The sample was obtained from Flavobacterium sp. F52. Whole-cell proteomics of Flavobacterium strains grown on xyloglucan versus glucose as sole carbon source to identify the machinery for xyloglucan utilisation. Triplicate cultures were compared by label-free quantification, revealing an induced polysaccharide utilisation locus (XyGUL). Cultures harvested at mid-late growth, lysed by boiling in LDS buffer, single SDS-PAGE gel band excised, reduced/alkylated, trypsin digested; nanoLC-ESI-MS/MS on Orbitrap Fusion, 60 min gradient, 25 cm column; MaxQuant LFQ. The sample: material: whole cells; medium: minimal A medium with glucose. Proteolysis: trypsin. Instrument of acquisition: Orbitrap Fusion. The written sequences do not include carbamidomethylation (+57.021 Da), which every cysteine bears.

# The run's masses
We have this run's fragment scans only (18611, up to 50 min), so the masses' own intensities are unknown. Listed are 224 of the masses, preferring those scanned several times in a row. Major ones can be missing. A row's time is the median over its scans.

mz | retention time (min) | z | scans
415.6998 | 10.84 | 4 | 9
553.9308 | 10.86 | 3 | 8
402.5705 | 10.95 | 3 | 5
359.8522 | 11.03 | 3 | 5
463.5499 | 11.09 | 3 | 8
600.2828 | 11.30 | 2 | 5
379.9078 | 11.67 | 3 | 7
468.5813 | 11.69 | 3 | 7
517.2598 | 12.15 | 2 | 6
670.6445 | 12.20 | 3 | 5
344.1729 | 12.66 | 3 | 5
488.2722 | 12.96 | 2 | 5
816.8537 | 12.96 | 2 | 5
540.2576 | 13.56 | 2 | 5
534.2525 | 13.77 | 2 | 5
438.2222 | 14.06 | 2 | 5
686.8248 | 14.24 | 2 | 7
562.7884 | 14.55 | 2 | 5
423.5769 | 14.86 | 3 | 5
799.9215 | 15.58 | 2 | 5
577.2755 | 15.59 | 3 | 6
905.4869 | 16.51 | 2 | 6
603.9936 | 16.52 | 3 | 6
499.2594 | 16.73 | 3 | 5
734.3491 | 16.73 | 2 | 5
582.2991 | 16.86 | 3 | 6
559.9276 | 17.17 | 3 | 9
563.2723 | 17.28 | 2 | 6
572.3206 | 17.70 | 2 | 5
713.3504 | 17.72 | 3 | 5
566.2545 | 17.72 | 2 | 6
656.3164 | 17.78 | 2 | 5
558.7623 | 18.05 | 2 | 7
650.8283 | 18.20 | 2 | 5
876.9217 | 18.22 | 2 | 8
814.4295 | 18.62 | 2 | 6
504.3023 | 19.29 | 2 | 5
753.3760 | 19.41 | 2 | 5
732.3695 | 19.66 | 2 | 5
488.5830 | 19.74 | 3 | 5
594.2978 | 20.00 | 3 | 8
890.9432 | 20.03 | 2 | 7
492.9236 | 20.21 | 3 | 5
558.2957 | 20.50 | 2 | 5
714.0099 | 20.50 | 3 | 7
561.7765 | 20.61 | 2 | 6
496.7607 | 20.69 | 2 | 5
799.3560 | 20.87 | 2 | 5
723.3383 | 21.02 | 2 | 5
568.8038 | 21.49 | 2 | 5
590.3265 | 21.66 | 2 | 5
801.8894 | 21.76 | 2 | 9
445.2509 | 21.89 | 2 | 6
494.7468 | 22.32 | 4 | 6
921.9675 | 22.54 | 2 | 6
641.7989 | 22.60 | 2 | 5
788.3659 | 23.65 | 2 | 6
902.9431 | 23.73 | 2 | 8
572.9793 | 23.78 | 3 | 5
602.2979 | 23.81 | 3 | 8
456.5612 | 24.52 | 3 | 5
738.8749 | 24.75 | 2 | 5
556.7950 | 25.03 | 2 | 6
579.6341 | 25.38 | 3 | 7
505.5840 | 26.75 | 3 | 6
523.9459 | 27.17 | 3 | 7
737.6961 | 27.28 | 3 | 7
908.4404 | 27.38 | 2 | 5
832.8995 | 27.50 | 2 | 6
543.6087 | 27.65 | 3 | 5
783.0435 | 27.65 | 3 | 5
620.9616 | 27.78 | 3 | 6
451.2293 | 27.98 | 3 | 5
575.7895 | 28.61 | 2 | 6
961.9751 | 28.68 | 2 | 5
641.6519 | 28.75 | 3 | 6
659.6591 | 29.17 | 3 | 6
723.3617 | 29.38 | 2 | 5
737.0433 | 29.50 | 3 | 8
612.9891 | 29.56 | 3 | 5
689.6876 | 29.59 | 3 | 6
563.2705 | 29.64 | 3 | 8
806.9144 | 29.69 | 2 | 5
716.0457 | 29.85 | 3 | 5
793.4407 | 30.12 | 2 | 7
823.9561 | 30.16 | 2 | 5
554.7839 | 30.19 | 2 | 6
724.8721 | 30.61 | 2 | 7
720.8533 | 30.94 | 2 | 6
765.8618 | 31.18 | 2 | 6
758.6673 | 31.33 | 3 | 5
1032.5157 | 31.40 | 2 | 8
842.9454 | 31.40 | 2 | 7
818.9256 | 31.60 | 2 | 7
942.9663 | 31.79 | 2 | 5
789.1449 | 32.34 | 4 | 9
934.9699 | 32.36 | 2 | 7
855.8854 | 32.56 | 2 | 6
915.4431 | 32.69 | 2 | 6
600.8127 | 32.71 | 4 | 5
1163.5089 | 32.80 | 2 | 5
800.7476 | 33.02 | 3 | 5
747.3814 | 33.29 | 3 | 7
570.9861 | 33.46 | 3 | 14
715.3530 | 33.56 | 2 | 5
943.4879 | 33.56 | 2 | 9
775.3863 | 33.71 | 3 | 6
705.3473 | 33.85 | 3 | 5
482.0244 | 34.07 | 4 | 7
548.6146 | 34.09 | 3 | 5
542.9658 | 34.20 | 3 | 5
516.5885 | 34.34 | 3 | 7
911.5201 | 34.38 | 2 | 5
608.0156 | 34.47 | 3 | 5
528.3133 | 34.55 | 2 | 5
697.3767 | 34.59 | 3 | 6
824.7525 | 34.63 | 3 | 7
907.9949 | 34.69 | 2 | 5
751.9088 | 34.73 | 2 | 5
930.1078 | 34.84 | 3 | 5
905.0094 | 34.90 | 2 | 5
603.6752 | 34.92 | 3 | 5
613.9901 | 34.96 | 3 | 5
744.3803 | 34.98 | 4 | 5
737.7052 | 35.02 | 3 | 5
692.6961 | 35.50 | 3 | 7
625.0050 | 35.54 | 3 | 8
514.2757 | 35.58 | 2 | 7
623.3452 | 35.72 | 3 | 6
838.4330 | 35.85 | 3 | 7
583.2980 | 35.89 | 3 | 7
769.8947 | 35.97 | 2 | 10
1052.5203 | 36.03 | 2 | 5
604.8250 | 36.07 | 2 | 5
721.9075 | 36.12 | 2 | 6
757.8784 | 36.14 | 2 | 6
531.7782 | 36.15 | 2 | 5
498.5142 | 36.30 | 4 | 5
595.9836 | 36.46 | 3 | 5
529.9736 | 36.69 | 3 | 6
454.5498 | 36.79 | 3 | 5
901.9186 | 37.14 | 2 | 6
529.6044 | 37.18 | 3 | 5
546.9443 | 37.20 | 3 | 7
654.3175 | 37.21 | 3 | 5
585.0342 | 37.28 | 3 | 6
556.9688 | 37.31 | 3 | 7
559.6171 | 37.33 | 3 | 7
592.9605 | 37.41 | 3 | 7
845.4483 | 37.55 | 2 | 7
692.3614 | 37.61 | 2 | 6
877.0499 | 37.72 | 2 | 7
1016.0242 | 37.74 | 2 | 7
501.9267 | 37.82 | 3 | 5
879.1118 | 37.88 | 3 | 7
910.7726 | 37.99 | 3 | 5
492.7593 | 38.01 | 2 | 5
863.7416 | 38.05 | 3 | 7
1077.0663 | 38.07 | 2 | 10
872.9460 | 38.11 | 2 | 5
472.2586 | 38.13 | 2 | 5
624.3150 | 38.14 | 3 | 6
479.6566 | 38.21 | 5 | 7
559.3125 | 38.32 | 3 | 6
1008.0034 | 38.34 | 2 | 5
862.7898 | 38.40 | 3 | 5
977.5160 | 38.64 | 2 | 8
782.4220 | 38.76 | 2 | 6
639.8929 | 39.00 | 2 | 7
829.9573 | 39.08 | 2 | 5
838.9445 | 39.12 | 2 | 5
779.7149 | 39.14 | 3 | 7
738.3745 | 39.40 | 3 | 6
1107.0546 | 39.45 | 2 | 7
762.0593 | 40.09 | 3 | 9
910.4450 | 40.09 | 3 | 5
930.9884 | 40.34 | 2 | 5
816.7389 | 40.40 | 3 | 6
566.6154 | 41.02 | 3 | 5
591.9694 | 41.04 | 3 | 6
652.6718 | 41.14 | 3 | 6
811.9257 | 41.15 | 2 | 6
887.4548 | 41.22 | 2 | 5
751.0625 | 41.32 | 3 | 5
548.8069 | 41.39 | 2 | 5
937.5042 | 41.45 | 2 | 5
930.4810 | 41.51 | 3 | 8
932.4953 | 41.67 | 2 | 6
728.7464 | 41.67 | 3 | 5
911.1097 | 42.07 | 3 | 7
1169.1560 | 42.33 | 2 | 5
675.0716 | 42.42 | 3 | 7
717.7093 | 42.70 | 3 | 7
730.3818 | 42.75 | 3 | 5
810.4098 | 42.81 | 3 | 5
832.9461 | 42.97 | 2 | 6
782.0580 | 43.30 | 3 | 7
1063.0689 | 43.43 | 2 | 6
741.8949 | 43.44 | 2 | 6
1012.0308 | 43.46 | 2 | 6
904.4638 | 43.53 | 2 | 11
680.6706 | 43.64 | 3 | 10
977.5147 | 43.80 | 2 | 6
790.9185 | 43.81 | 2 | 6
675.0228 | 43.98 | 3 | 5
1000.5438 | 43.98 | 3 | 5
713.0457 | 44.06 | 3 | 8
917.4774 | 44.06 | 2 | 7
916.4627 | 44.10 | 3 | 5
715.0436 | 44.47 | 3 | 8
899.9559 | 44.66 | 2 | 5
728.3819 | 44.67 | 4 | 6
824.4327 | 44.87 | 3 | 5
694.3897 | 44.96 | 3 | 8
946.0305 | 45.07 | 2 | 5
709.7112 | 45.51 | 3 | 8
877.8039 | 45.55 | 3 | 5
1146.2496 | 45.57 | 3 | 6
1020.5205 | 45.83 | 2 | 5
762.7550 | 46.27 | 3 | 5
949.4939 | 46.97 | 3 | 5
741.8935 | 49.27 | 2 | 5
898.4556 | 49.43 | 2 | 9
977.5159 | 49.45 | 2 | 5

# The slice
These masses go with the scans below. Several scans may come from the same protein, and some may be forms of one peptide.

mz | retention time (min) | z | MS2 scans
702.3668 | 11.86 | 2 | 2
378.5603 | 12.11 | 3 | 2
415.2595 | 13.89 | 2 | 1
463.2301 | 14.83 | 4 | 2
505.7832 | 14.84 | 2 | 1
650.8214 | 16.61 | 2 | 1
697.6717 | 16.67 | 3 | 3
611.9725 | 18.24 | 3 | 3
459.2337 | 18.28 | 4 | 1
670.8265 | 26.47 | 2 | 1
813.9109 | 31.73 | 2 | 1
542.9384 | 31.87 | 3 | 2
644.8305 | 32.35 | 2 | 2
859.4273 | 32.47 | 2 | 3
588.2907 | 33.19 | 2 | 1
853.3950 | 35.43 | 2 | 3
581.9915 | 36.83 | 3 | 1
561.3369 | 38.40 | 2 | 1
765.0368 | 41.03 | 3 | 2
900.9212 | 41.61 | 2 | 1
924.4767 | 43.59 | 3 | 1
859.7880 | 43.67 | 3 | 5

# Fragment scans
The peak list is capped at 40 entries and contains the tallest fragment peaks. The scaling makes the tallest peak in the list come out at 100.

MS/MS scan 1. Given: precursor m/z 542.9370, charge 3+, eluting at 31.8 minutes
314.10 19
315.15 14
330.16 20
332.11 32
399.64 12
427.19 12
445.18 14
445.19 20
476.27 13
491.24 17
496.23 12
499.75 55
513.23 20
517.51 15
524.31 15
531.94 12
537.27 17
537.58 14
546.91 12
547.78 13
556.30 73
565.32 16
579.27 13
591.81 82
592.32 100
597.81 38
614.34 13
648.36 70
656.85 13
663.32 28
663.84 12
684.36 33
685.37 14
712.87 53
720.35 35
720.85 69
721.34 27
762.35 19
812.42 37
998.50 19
Matched peaks:
- y4, 476.27
- y6 +AH, 684.36
- y7 +Q, 812.42
- y8 +W, 998.50
- y8++, 499.75
- y9++ +L, 556.30
- y10++ +A, 591.81
- y11++ +L, 648.36
- y12++ +E, 712.87
- b3 +DSE, 332.11
- b4 +L, 445.19
- y8-NH3++, 491.24
- y9-NH3++, 547.78
- b3-H2O, 314.10
- b4-H2O, 427.19
- int. WQ, 315.15
- int. SEL, 330.16
- y10++ isotope, 592.32
Best candidate: DSELALWQAHTVEK
P(correct): 0.90
Source protein: Hydroxymethylbilane synthase (hemC, A0AAC9GHR5, Flavobacterium anhuiense)

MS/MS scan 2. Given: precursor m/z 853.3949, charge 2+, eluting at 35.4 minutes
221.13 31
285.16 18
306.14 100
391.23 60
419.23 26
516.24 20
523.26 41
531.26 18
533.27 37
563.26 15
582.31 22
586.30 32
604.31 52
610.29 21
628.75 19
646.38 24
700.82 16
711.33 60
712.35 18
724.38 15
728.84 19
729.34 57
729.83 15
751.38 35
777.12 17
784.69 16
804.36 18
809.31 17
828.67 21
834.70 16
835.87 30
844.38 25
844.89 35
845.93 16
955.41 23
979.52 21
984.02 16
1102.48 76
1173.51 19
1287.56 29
Matched peaks:
- y4, 523.26
- y5 +S, 610.29
- y6 +T, 711.33
- y8 +DE, 955.41
- y9 +F, 1102.48
- y10 +A, 1173.51
- y11 +N, 1287.56
- y12++ +I, 700.82
- y13++ +G, 729.34
- b3 +TFG, 306.14
- b4 +I, 419.23
- b5 +N, 533.27
- b6 +A, 604.31
- b7 +F, 751.38
- b5-NH3, 516.24
- b6-H2O, 586.30
- a2, 221.13
- a4, 391.23
- prec-H2O++, 844.38
- prec-NH3++, 844.89
- int. GIN, 285.16
Best candidate: TFGINAFDETSGYQR
P(correct): 0.75

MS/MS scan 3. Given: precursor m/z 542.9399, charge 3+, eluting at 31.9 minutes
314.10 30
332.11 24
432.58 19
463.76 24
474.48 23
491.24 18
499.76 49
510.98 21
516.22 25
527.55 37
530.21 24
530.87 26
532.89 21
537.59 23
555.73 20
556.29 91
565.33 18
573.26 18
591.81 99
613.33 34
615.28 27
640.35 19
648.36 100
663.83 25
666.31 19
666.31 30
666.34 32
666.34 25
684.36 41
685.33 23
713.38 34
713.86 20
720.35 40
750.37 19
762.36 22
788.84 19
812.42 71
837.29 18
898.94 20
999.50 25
The same precursor as scan 1 and at about the same time. Recurring here: that scan's b3, y6, y7, y8++, y9++, y10++ and y11++.
Matched peaks:
- y5, 613.33
- y6 +A, 684.36
- y7 +Q, 812.42
- y8++ +W, 499.76
- y9++ +L, 556.29
- y10++ +A, 591.81
- y11++ +L, 648.36
- b3 +DSE, 332.11
- b5 +LA, 516.22
- y6-H2O, 666.34
- y8-NH3++, 491.24
- b3-H2O, 314.10
Best candidate: DSELALWQAHTVEK
P(correct): 0.99
Source protein: Hydroxymethylbilane synthase (hemC, A0AAC9GHR5, Flavobacterium anhuiense)

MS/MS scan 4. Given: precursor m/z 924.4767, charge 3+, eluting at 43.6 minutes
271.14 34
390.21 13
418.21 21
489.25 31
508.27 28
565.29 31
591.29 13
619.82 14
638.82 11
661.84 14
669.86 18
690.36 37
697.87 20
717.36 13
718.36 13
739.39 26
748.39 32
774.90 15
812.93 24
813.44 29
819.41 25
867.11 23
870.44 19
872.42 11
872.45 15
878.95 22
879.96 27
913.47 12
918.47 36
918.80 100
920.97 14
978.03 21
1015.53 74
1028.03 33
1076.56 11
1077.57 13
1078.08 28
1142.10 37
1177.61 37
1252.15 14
Matched peaks:
- y5, 591.29
- y6 +V, 690.36
- y7 +E, 819.41
- y8 +V, 918.47
- y9 +P, 1015.53
- y9++, 508.27
- y10++ +N, 565.29
- y11++ +F, 638.82
- y17++, 920.97
- y19++ +TL, 1028.03
- y20++ +V, 1077.57
- y21++ +E, 1142.10
- y22++ +A, 1177.61
- y24+++ +NF, 872.45
- b3 +GVN, 271.14
- b4 +F, 418.21
- b5 +A, 489.25
- b7 +EV, 717.36
- b14++, 697.87
- b15++ +T, 748.39
- b17++ +FN, 878.95
- b9-H2O, 913.47
- b15-H2O++, 739.39
- b16-H2O++, 812.93
- b17-NH3++, 870.44
- a4, 390.21
- prec-NH3+++, 918.80
- b16-H2O++ isotope, 813.44
- y20++ isotope, 1078.08
Best candidate: GVNFAEVTLHVGLGTFNPVEVEDLSK
P(correct): 0.99
Source protein: S-adenosylmethionine:tRNA ribosyltransferase-isomerase (queA, A0A1G5K634, Flavobacterium anhuiense)

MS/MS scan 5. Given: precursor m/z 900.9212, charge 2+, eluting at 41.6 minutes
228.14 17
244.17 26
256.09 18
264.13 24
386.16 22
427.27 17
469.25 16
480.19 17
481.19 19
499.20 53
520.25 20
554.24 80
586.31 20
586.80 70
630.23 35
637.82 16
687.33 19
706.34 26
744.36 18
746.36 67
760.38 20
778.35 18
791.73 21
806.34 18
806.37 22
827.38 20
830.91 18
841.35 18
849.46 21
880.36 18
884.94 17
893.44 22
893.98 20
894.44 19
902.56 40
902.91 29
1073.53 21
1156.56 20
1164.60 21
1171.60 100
Matched peaks:
- y2 +PK, 244.17
- y10, 1171.60
- y10++, 586.31
- y14++, 827.38
- b4, 499.20
- b5 +M, 630.23
- b4-H2O, 481.19
Best candidate: FYMGMPIETQIDMPK
P(correct): 0.90

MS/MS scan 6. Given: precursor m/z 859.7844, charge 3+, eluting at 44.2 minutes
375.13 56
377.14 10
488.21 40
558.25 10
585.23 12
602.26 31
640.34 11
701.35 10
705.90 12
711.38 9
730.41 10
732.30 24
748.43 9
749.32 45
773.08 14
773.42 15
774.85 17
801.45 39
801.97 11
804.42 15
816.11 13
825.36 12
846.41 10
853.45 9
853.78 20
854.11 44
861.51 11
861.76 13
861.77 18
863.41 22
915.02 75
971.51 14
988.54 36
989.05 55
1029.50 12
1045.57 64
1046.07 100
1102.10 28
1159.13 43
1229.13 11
Matched peaks: no ion series assigned
Best candidate: not identified

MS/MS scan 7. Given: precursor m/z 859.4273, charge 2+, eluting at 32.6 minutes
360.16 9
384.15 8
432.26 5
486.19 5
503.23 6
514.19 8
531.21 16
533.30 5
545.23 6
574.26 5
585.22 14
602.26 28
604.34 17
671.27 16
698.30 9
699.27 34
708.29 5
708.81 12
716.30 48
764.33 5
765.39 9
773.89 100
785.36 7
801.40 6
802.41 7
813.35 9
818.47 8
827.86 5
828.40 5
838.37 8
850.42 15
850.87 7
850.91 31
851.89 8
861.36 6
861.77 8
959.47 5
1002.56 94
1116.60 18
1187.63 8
Matched peaks:
- y4, 432.26
- y5 +T, 533.30
- y6 +A, 604.34
- y8 +TI, 818.47
- y10 +PS, 1002.56
- y11 +N, 1116.60
- y12 +A, 1187.63
- y15++ +PDF, 773.89
- b4, 384.15
- b5 +F, 531.21
- b6 +A, 602.26
- b7 +N, 716.30
- b8 +P, 813.35
- y15-NH3++, 765.39
- b5-NH3, 514.19
- b6-NH3, 585.22
- b7-NH3, 699.27
- a6, 574.26
- a8, 785.36
- prec-H2O++, 850.42
- prec-NH3++, 850.91
- int. PDF, 360.16
- int. PDFAN, 545.23
Best candidate: GNPDFANPSTIATGSLR
P(correct): 0.99
Source protein: Hydroxymethylbilane synthase (hemC, A0AAC9GHR5, Flavobacterium anhuiense)

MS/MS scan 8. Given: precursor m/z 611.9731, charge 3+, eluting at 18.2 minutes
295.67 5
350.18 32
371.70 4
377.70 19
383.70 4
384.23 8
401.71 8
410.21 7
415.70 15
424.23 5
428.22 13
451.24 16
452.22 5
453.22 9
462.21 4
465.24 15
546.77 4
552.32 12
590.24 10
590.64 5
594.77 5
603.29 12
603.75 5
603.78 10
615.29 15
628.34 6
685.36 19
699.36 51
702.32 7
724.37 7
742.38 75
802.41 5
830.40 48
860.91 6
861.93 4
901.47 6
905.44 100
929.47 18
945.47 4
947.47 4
Matched peaks:
- y4, 428.22
- y6 +SI, 628.34
- y7 +G, 685.36
- y8 +G, 742.38
- y8++, 371.70
- y9 +Y, 905.44
- y9++, 453.22
- y16++, 860.91
- b3 +LNR, 384.23
- b6 +PSM, 699.36
- b6++, 350.18
- b7 +M, 830.40
- b7++, 415.70
- b8 +V, 929.47
- b8++, 465.24
- b9++ +Y, 546.77
- b11++ +GG, 603.78
- y4-H2O, 410.21
- y8-H2O, 724.37
- a7, 802.41
Best candidate: LNRPSMMVYGGSIHSGK
P(correct): 0.99

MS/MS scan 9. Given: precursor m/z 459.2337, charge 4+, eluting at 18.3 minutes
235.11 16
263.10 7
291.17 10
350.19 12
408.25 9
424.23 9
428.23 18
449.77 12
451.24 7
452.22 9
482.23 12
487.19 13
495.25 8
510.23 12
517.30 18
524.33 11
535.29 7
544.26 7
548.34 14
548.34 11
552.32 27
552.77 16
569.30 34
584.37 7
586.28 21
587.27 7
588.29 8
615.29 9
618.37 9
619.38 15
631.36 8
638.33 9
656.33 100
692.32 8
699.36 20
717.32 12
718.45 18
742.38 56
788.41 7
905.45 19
The same neutral mass as scan 8, at another charge and at about the same time. The peaks in common include that scan's b6, b6++, y4, y8 and y9.
Matched peaks:
- y3 +SGK, 291.17
- y4 +H, 428.23
- y8, 742.38
- y9 +Y, 905.45
- b6, 699.36
- b6++, 350.19
- b15+++, 544.26
- y14-NH3++, 717.32
Best candidate: LNRPSMMVYGGSIHSGK
P(correct): 0.90

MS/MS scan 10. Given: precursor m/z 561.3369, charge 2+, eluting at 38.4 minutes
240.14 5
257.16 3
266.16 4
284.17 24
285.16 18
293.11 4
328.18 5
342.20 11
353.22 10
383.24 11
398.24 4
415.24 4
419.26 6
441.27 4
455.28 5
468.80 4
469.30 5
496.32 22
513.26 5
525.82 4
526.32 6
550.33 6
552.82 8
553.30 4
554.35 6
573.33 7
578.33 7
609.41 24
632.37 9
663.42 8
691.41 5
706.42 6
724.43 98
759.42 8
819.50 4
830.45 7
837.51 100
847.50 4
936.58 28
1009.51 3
Matched peaks:
- y2 +HK, 284.17
- y3 +V, 383.24
- y4 +L, 496.32
- y5 +I, 609.41
- y6 +D, 724.43
- y7 +L, 837.51
- y7++, 419.26
- y8 +V, 936.58
- y8++, 468.80
- y9++ +N, 525.82
- b3 +ANV, 285.16
- b4 +L, 398.24
- b5 +D, 513.26
- y2-H2O, 266.16
- y6-H2O, 706.42
- y7-H2O, 819.50
- a3, 257.16
- prec-NH3++, 552.82
- int. VLD, 328.18
- int. LDI, 342.20
- int. VLDI, 441.27
- int. LDIL, 455.28
Best candidate: ANVLDILVHK
P(correct): 0.99
Source protein: Hydroxymethylbilane synthase (hemC, A0AAC9GHR5, Flavobacterium anhuiense)

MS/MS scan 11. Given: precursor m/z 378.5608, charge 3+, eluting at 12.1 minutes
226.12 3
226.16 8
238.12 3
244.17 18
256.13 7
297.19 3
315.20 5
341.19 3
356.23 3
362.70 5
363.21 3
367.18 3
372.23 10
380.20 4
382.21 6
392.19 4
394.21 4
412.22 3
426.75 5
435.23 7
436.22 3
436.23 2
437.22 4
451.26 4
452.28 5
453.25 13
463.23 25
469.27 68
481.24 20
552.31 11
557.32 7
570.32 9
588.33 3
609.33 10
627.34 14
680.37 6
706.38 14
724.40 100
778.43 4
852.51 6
Matched peaks:
- y2 +PK, 244.17
- y3 +A, 315.20
- y4 +G, 372.23
- y5 +P, 469.27
- y6 +T, 570.32
- y7 +G, 627.34
- y8 +P, 724.40
- y8++, 362.70
- y9++ +K, 426.75
- y3-H2O, 297.19
- y6-H2O, 552.31
- y7-H2O, 609.33
- y8-H2O, 706.38
- int. PGA, 226.12
- int. PGT-H2O, 238.12
- int. PGT, 256.13
- int. PGTPGA, 481.24
Best candidate: IAPKPGTPGAPK
P(correct): 0.99

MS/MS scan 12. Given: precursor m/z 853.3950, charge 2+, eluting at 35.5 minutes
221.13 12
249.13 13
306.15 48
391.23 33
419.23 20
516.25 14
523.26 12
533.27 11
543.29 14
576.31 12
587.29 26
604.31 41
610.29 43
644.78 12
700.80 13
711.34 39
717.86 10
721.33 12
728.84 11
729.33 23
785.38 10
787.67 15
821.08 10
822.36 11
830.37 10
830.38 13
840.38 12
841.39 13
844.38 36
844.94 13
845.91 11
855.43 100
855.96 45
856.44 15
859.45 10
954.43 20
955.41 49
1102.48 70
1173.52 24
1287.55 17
Matched peaks:
- y4, 523.26
- y5 +S, 610.29
- y6 +T, 711.34
- y7 +E, 840.38
- y8 +D, 955.41
- y9 +F, 1102.48
- y10 +A, 1173.52
- y11 +N, 1287.55
- y13++ +GI, 729.33
- b2 +TF, 249.13
- b3 +G, 306.15
- b4 +I, 419.23
- b5 +N, 533.27
- b6 +A, 604.31
- y7-H2O, 822.36
- b5-NH3, 516.25
- b6-NH3, 587.29
- a2, 221.13
- a4, 391.23
- a6, 576.31
- prec-H2O++, 844.38
Best candidate: TFGINAFDETSGYQR
P(correct): 0.75

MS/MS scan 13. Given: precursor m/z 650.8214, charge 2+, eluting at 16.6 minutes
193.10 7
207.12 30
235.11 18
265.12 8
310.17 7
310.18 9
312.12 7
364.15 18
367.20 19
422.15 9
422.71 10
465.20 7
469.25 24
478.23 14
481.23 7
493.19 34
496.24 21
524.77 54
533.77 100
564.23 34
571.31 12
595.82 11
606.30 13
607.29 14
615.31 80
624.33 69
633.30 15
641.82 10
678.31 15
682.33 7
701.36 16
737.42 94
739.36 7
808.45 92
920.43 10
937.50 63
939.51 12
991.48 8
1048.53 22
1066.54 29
Matched peaks:
- y2 +YK, 310.17
- y3 +G, 367.20
- y4 +E, 496.24
- y5 +K, 624.33
- y6 +I, 737.42
- y7 +A, 808.45
- y8 +E, 937.50
- y8++, 469.25
- y9 +E, 1066.54
- y9++, 533.77
- y10++ +Y, 615.31
- b2 +AY, 235.11
- b3 +E, 364.15
- b4 +E, 493.19
- b5 +A, 564.23
- b9, 991.48
- y4-H2O, 478.23
- y9-H2O, 1048.53
- y9-H2O++, 524.77
- y10-H2O++, 606.30
- a2, 207.12
- a4, 465.20
- prec-H2O++, 641.82
- int. YEE, 422.15
Best candidate: AYEEAIKEGYK
P(correct): 0.99
Source protein: S-adenosylmethionine:tRNA ribosyltransferase-isomerase (queA, A0A1G5K634, Flavobacterium anhuiense)

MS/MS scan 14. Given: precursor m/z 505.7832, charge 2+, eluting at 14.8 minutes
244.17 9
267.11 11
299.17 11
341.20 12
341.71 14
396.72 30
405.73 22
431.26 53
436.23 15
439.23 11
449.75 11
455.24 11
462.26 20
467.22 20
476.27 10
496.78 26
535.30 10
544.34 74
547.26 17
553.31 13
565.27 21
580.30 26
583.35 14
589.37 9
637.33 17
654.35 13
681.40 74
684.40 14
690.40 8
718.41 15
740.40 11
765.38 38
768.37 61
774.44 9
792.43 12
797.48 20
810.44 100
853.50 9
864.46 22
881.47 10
Matched peaks:
- y4, 431.26
- y5 +L, 544.34
- y6 +H, 681.40
- y6++, 341.20
- y7 +E, 810.44
- y7++, 405.73
- y8++ +I, 462.26
- b4, 467.22
- b5 +L, 580.30
- b6 +G, 637.33
- b7 +Q, 765.38
- b8 +V, 864.46
- y7-H2O, 792.43
- y7-H2O++, 396.72
- a4, 439.23
- prec-H2O++, 496.78
- int. EH, 267.11
- int. LGQ, 299.17
- int. HLGQ, 436.23
Best candidate: SIEHLGQVK
P(correct): 0.99
Source protein: Uncharacterized membrane protein YcaP, DUF421 family (SAMN02927916_1315, A0ABY0LH93, Flavobacterium anhuiense)

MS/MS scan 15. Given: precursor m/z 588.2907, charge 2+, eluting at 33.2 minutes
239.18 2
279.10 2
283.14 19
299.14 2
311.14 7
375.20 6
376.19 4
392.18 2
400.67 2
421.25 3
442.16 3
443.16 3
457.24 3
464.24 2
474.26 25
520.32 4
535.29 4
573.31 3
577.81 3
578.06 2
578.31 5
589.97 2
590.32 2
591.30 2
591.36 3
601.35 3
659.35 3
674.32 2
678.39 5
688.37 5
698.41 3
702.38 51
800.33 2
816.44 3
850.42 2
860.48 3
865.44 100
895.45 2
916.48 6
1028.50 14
Matched peaks:
- y3 +AER, 375.20
- y4 +V, 474.26
- y6 +DI, 702.38
- y7 +Y, 865.44
- y8 +Y, 1028.50
- b2 +FY, 311.14
- y4-NH3, 457.24
- a2, 283.14
- int. YD, 279.10
- int. YDI, 392.18
- int. YYD, 442.16
Best candidate: FYYDIVAER
P(correct): 0.99

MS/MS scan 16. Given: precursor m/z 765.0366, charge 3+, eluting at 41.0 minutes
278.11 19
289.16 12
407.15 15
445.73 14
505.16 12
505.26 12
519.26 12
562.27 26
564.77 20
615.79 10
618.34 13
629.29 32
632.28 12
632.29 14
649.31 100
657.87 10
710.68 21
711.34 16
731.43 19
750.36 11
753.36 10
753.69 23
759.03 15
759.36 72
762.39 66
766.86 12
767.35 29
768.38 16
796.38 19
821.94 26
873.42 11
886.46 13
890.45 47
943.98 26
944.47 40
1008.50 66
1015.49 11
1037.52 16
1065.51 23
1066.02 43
Matched peaks:
- y15++, 821.94
- y16++ +E, 886.46
- y17++ +D, 943.98
- y18++ +E, 1008.50
- y19++ +N, 1065.51
- y19+++, 710.68
- b2 +YN, 278.11
- b3 +E, 407.15
- b4-NH3, 505.16
- prec-H2O+++, 759.03
- prec-NH3+++, 759.36
- y17++ isotope, 944.47
- y19++ isotope, 1066.02
Best candidate: YNEDEDTLHFQGVLLSIDGK
P(correct): 0.90
Source protein: Hydroxymethylbilane synthase (hemC, A0AAC9GHR5, Flavobacterium anhuiense)

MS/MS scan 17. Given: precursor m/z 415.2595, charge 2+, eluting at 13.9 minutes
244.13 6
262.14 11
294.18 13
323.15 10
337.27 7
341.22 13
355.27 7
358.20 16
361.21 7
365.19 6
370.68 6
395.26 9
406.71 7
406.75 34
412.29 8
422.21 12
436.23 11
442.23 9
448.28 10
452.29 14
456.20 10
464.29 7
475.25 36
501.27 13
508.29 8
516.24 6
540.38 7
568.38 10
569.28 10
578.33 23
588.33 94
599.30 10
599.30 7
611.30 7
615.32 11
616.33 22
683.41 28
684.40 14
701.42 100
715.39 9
Matched peaks:
- y2 +DK, 262.14
- y3 +V, 361.21
- y4 +N, 475.25
- y5 +L, 588.33
- y6 +L, 701.42
- b3 +KLL, 355.27
- b5 +NV, 568.38
- b6 +D, 683.41
- y2-H2O, 244.13
- y6-NH3, 684.40
- b3-H2O, 337.27
- b4-NH3, 452.29
- a5, 540.38
- prec-NH3++, 406.75
- int. LLN, 341.22
- int. LNVD, 442.23
Best candidate: KLLNVDK
P(correct): 0.99
Source protein: ATP-dependent Clp protease ATP-binding subunit ClpX (clpX, A0AA94F419, Flavobacterium columnare)
Probably co-isolated: IHNAVFK (2+), giving y2 294.18, b3 365.19, b4 436.23, y4 464.29, y5 578.33, y6 715.39

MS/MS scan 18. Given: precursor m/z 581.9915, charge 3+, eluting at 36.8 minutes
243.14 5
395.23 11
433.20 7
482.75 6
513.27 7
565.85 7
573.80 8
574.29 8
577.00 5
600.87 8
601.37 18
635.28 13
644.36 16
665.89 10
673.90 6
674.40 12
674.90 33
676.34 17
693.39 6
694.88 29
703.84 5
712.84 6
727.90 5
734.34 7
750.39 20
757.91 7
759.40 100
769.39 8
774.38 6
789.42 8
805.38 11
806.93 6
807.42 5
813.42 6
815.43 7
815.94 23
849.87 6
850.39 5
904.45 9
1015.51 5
Matched peaks:
- y3 +FTK, 395.23
- y10++, 644.36
- y11++ +T, 694.88
- y12++ +E, 759.40
- y13++ +I, 815.94
- y12-H2O++, 750.39
- y13-H2O++, 806.93
- y13-NH3++, 807.42
Best candidate: LIETYYRPTLVFTK
P(correct): 0.90
Source protein: Single-stranded-DNA-specific exonuclease RecJ (recJ, A0AAC9CZI0, Flavobacterium anhuiense)

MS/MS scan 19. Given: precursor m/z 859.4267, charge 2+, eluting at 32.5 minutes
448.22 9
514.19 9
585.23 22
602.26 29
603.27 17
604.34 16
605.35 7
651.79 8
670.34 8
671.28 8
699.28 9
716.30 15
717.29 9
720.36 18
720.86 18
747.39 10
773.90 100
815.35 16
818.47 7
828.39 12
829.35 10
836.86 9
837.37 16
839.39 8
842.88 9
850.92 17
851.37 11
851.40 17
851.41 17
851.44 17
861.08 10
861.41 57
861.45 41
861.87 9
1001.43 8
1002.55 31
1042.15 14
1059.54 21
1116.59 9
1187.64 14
Same precursor as scan 7 and at about the same time. The peaks in common include scan 7's b6, b7, y6, y8, y10, y11, y12 and y15++.
Matched peaks:
- y6, 604.34
- y8 +TI, 818.47
- y10 +PS, 1002.55
- y11 +N, 1116.59
- y12 +A, 1187.64
- y15++ +PDF, 773.90
- b6, 602.26
- b7 +N, 716.30
- b10 +PST, 1001.43
- b5-NH3, 514.19
- b6-NH3, 585.23
- b7-NH3, 699.28
- prec-NH3++, 850.92
Best candidate: GNPDFANPSTIATGSLR
P(correct): 0.90
Source protein: Hydroxymethylbilane synthase (hemC, A0AAC9GHR5, Flavobacterium anhuiense)

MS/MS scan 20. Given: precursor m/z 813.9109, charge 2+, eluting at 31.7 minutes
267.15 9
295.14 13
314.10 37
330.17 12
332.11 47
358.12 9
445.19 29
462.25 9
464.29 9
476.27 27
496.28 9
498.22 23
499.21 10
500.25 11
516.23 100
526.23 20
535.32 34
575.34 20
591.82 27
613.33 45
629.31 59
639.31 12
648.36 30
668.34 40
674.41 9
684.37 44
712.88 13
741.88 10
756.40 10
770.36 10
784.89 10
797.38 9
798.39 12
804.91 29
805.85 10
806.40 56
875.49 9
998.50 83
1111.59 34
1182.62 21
Same neutral mass as scan 3, at another charge and at about the same time. The peaks in common include scan 3's b3, b5, y5, y6, y10++ and y11++.
Matched peaks:
- y4, 476.27
- y5 +H, 613.33
- y6 +A, 684.37
- y8 +WQ, 998.50
- y9 +L, 1111.59
- y10 +A, 1182.62
- y10++, 591.82
- y11++ +L, 648.36
- y12++ +E, 712.88
- y13++ +S, 756.40
- b3 +DSE, 332.11
- b4 +L, 445.19
- b5 +A, 516.23
- b6 +L, 629.31
- b3-H2O, 314.10
- b5-H2O, 498.22
- b7-H2O, 797.38
- prec-H2O++, 804.91
- int. SEL, 330.17
Best candidate: DSELALWQAHTVEK
P(correct): 0.99
Source protein: Hydroxymethylbilane synthase (hemC, A0AAC9GHR5, Flavobacterium anhuiense)

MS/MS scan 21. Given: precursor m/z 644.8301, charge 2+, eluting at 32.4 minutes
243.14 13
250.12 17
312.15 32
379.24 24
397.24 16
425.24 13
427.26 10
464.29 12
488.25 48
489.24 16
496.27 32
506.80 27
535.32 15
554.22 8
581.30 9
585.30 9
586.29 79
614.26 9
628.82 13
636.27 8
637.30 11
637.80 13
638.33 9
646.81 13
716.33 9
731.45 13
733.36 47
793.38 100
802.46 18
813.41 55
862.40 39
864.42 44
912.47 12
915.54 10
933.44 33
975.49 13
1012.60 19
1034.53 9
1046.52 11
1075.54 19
Matched peaks:
- y4, 489.24
- y5 +P, 586.29
- y6 +F, 733.36
- y7 +E, 862.40
- y8 +A, 933.44
- y9 +L, 1046.52
- b2 +EL, 243.14
- b4 +LA, 427.26
- y6-NH3, 716.33
Best candidate: ELLAEFPAENR
P(correct): 0.99
Source protein: S-adenosylmethionine:tRNA ribosyltransferase-isomerase (queA, A0A1G5K634, Flavobacterium anhuiense)
Probably co-isolated: SQYVYDAGFIK (2+), giving y4 464.29, y5 535.32, y7 813.41, y9 1075.54

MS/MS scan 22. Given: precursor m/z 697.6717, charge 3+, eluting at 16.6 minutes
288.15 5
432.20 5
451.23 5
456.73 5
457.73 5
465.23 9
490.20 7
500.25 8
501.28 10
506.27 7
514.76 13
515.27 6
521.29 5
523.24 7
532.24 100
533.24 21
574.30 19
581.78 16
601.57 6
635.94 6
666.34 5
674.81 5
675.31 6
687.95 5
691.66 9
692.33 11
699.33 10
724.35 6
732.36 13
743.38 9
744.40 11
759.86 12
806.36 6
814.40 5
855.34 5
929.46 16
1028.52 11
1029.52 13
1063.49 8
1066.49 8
Matched peaks:
- y6, 574.30
- y8 +GT, 732.36
- y11 +PSM[+15.9949], 1063.49
- y11++, 532.24
- y12++ +V, 581.78
- y14++ +N[+0.9840]A, 674.81
- y15++ +V, 724.35
- y16++ +A, 759.86
- b7, 743.38
- b9 +N[+0.9840]A, 929.46
- b9++, 465.23
- b10 +V, 1028.52
- b10++, 514.76
- y11-CH4SO++, 500.25
- y11-H2O++, 523.24
- prec-H2O+++, 691.66
- y14++ isotope, 675.31
- b10 isotope, 1029.52
Best candidate: ITKDDAVN[+0.9840]AVPSM[+15.9949]GTPTGGSR
P(correct): 0.85

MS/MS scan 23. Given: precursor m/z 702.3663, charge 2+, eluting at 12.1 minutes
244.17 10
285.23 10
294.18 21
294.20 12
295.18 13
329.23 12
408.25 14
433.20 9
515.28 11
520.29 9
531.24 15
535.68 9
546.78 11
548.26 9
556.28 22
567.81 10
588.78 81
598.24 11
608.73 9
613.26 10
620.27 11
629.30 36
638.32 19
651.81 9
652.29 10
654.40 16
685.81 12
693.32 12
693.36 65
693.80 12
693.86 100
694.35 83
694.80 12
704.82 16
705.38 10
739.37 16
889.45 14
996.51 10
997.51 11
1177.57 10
Matched peaks:
- y2 +FK, 294.18
- y8, 889.45
- y11++ +TGE, 588.78
- y12++ +V, 638.32
- b5, 515.28
- b7 +HS, 739.37
- b10 +GTV, 996.51
- b11-H2O++, 546.78
- prec-H2O++, 693.36
- prec-NH3++, 693.86
- b10 isotope, 997.51
Best candidate: KVTGEHSGTVNFK
P(correct): 0.99
Source protein: Lipid-binding protein (NU08_0196, A0A444W4E3, Flavobacterium anhuiense)

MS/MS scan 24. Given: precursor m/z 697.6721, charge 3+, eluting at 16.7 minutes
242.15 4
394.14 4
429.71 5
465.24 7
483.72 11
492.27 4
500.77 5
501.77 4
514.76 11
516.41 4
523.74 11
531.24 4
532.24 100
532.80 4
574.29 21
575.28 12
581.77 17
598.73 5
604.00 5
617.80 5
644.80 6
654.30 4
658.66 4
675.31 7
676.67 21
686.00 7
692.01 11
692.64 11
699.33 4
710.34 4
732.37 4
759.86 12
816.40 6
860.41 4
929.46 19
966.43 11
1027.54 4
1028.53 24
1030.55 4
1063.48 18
The same precursor as scan 22 and at about the same time. Shared peaks include that scan's b10, b10++, y6, y8, y11, y11++, y12++ and y16++.
Matched peaks:
- y6, 574.29
- y8 +GT, 732.37
- y10 +SM[+15.9949], 966.43
- y10++, 483.72
- y11 +P, 1063.48
- y11++, 532.24
- y12++ +V, 581.77
- y16++, 759.86
- b8++, 429.71
- b9 +A, 929.46
- b10 +V, 1028.53
- b10++, 514.76
- y11-NH3++, 523.74
- prec-NH3+++, 692.01
Best candidate: ITKDDAVN[+0.9840]AVPSM[+15.9949]GTPTGGSR
P(correct): 0.80

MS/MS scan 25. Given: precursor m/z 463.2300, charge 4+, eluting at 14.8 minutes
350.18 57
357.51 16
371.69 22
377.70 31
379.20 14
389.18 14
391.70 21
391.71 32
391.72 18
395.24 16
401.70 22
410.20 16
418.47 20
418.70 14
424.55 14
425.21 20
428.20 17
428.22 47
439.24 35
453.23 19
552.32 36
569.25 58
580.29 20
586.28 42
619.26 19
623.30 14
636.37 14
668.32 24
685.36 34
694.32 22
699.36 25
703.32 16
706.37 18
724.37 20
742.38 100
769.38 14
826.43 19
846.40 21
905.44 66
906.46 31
Relative to scan 9, the neutral mass is about 15.99 Da heavier. The peaks in common include that scan's b6, b6++, y4, y8 and y9.
Matched peaks:
- y4, 428.22
- y7 +GSI, 685.36
- y8 +G, 742.38
- y8++, 371.69
- y9 +Y, 905.44
- y9++, 453.23
- y12+++ +MM[+15.9949]V, 428.20
- b6, 699.36
- b6++, 350.18
- b7 +M[+15.9949], 846.40
- y8-H2O, 724.37
Best candidate: LNRPSMM[+15.9949]VYGGSIHSGK
P(correct): 0.85

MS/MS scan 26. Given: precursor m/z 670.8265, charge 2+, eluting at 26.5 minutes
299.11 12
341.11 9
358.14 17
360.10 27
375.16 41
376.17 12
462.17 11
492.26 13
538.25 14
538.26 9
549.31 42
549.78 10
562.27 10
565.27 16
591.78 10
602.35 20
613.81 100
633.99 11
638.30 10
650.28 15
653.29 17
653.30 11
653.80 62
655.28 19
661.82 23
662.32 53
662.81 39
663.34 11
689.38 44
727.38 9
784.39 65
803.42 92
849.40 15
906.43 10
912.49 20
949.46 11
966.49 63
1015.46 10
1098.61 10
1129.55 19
Matched peaks:
- y6, 602.35
- y7 +S, 689.38
- y8 +N, 803.42
- y9 +Y, 966.49
- y10 +Y, 1129.55
- y10++, 565.27
- y11++ +P, 613.81
- b3 +NPY, 375.16
- y9-NH3, 949.46
- b3-NH3, 358.14
- prec-H2O++, 661.82
- prec-NH3++, 662.32
Best candidate: NPYYNSGDLIGK
P(correct): 0.99
Source protein: Peptidoglycan glycosyltransferase (spoVD_2, A0AAC9GHH8, Flavobacterium anhuiense)

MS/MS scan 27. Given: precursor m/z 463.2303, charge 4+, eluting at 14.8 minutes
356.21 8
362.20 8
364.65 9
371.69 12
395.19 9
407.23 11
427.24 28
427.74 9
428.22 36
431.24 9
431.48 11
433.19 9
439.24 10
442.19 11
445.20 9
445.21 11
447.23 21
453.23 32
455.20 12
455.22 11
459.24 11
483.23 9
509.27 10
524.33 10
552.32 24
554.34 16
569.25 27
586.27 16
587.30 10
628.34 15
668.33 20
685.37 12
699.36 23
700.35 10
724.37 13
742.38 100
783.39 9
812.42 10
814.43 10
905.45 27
The same precursor as scan 25 and at about the same time. Recurring here: that scan's b6, y4, y7, y8, y8++, y9 and y9++.
Matched peaks:
- y4, 428.22
- y6 +SI, 628.34
- y7 +G, 685.37
- y8 +G, 742.38
- y8++, 371.69
- y9 +Y, 905.45
- y9++, 453.23
- b6, 699.36
- y7-NH3, 668.33
- y8-H2O, 724.37
Best candidate: LNRPSMM[+15.9949]VYGGSIHSGK
P(correct): 0.80
Other candidates: LNRPSM[+15.9949]MVYGGSIHSGK (prob. 0.10)

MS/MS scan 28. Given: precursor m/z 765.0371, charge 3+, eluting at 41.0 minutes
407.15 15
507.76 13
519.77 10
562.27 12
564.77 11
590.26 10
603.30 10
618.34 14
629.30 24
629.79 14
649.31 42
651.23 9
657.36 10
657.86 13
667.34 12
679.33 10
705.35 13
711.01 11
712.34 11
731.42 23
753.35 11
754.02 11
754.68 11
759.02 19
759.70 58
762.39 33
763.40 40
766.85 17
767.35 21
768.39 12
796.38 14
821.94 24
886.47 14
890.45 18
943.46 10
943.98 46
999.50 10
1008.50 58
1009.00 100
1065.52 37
The same precursor as scan 16 and at about the same time. Recurring here: scan 16's b3, y15++, y16++, y17++, y18++ and y19++.
Matched peaks:
- y12++, 657.36
- y15++ +DTL, 821.94
- y16++ +E, 886.47
- y17++ +D, 943.98
- y18++ +E, 1008.50
- y19++ +N, 1065.52
- b3 +YNE, 407.15
- b5 +DE, 651.23
- y18-H2O++, 999.50
- prec-H2O+++, 759.02
- y12++ isotope, 657.86
- y18++ isotope, 1009.00
Best candidate: YNEDEDTLHFQGVLLSIDGK
P(correct): 0.90
Source protein: Hydroxymethylbilane synthase (hemC, A0AAC9GHR5, Flavobacterium anhuiense)

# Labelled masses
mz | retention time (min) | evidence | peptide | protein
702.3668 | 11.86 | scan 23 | KVTGEHSGTVNFK | Lipid-binding protein (A0A444W4E3)
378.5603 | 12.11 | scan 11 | IAPKPGTPGAPK | -
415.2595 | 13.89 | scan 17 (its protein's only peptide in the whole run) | KLLNVDK | clpX (rests on one peptide)
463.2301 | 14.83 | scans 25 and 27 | LNRPSMM[+15.9949]VYGGSIHSGK | -
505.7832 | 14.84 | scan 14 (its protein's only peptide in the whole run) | SIEHLGQVK | Uncharacterized membrane protein YcaP, DUF421 family (A0ABY0LH93) (rests on one peptide)
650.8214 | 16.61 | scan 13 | AYEEAIKEGYK | queA
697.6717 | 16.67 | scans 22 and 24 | ITKDDAVN[+0.9840]AVPSM[+15.9949]GTPTGGSR | -
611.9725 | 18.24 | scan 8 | LNRPSMMVYGGSIHSGK | -
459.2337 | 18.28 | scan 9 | LNRPSMMVYGGSIHSGK | -
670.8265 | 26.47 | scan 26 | NPYYNSGDLIGK | Peptidoglycan glycosyltransferase (A0AAC9GHH8)
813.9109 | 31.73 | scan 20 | DSELALWQAHTVEK | hemC
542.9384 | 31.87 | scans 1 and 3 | DSELALWQAHTVEK | hemC
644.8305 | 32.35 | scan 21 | ELLAEFPAENR | queA
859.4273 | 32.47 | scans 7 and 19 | GNPDFANPSTIATGSLR | hemC
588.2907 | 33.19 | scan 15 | FYYDIVAER | -
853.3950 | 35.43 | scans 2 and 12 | TFGINAFDETSGYQR (uncertain) | -
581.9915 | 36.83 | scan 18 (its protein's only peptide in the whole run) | LIETYYRPTLVFTK | recJ (rests on one peptide)
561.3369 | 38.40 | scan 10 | ANVLDILVHK | hemC
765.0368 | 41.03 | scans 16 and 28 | YNEDEDTLHFQGVLLSIDGK | hemC
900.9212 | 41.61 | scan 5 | FYMGMPIETQIDMPK | -
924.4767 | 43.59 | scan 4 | GVNFAEVTLHVGLGTFNPVEVEDLSK | queA
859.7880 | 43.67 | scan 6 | no label | -

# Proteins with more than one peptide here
- Scans 1, 3, 7, 10, 16, 19, 20 and 28: 4 peptides of Hydroxymethylbilane synthase (hemC, A0AAC9GHR5, Flavobacterium anhuiense). These scans cover residues 12-25, 100-126 and 245-264 of its 307 residues.
- Scans 4, 13 and 21: 3 peptides of S-adenosylmethionine:tRNA ribosyltransferase-isomerase (queA, A0A1G5K634, Flavobacterium anhuiense). These scans cover residues 13-23, 204-229 and 328-338 of its 349 residues.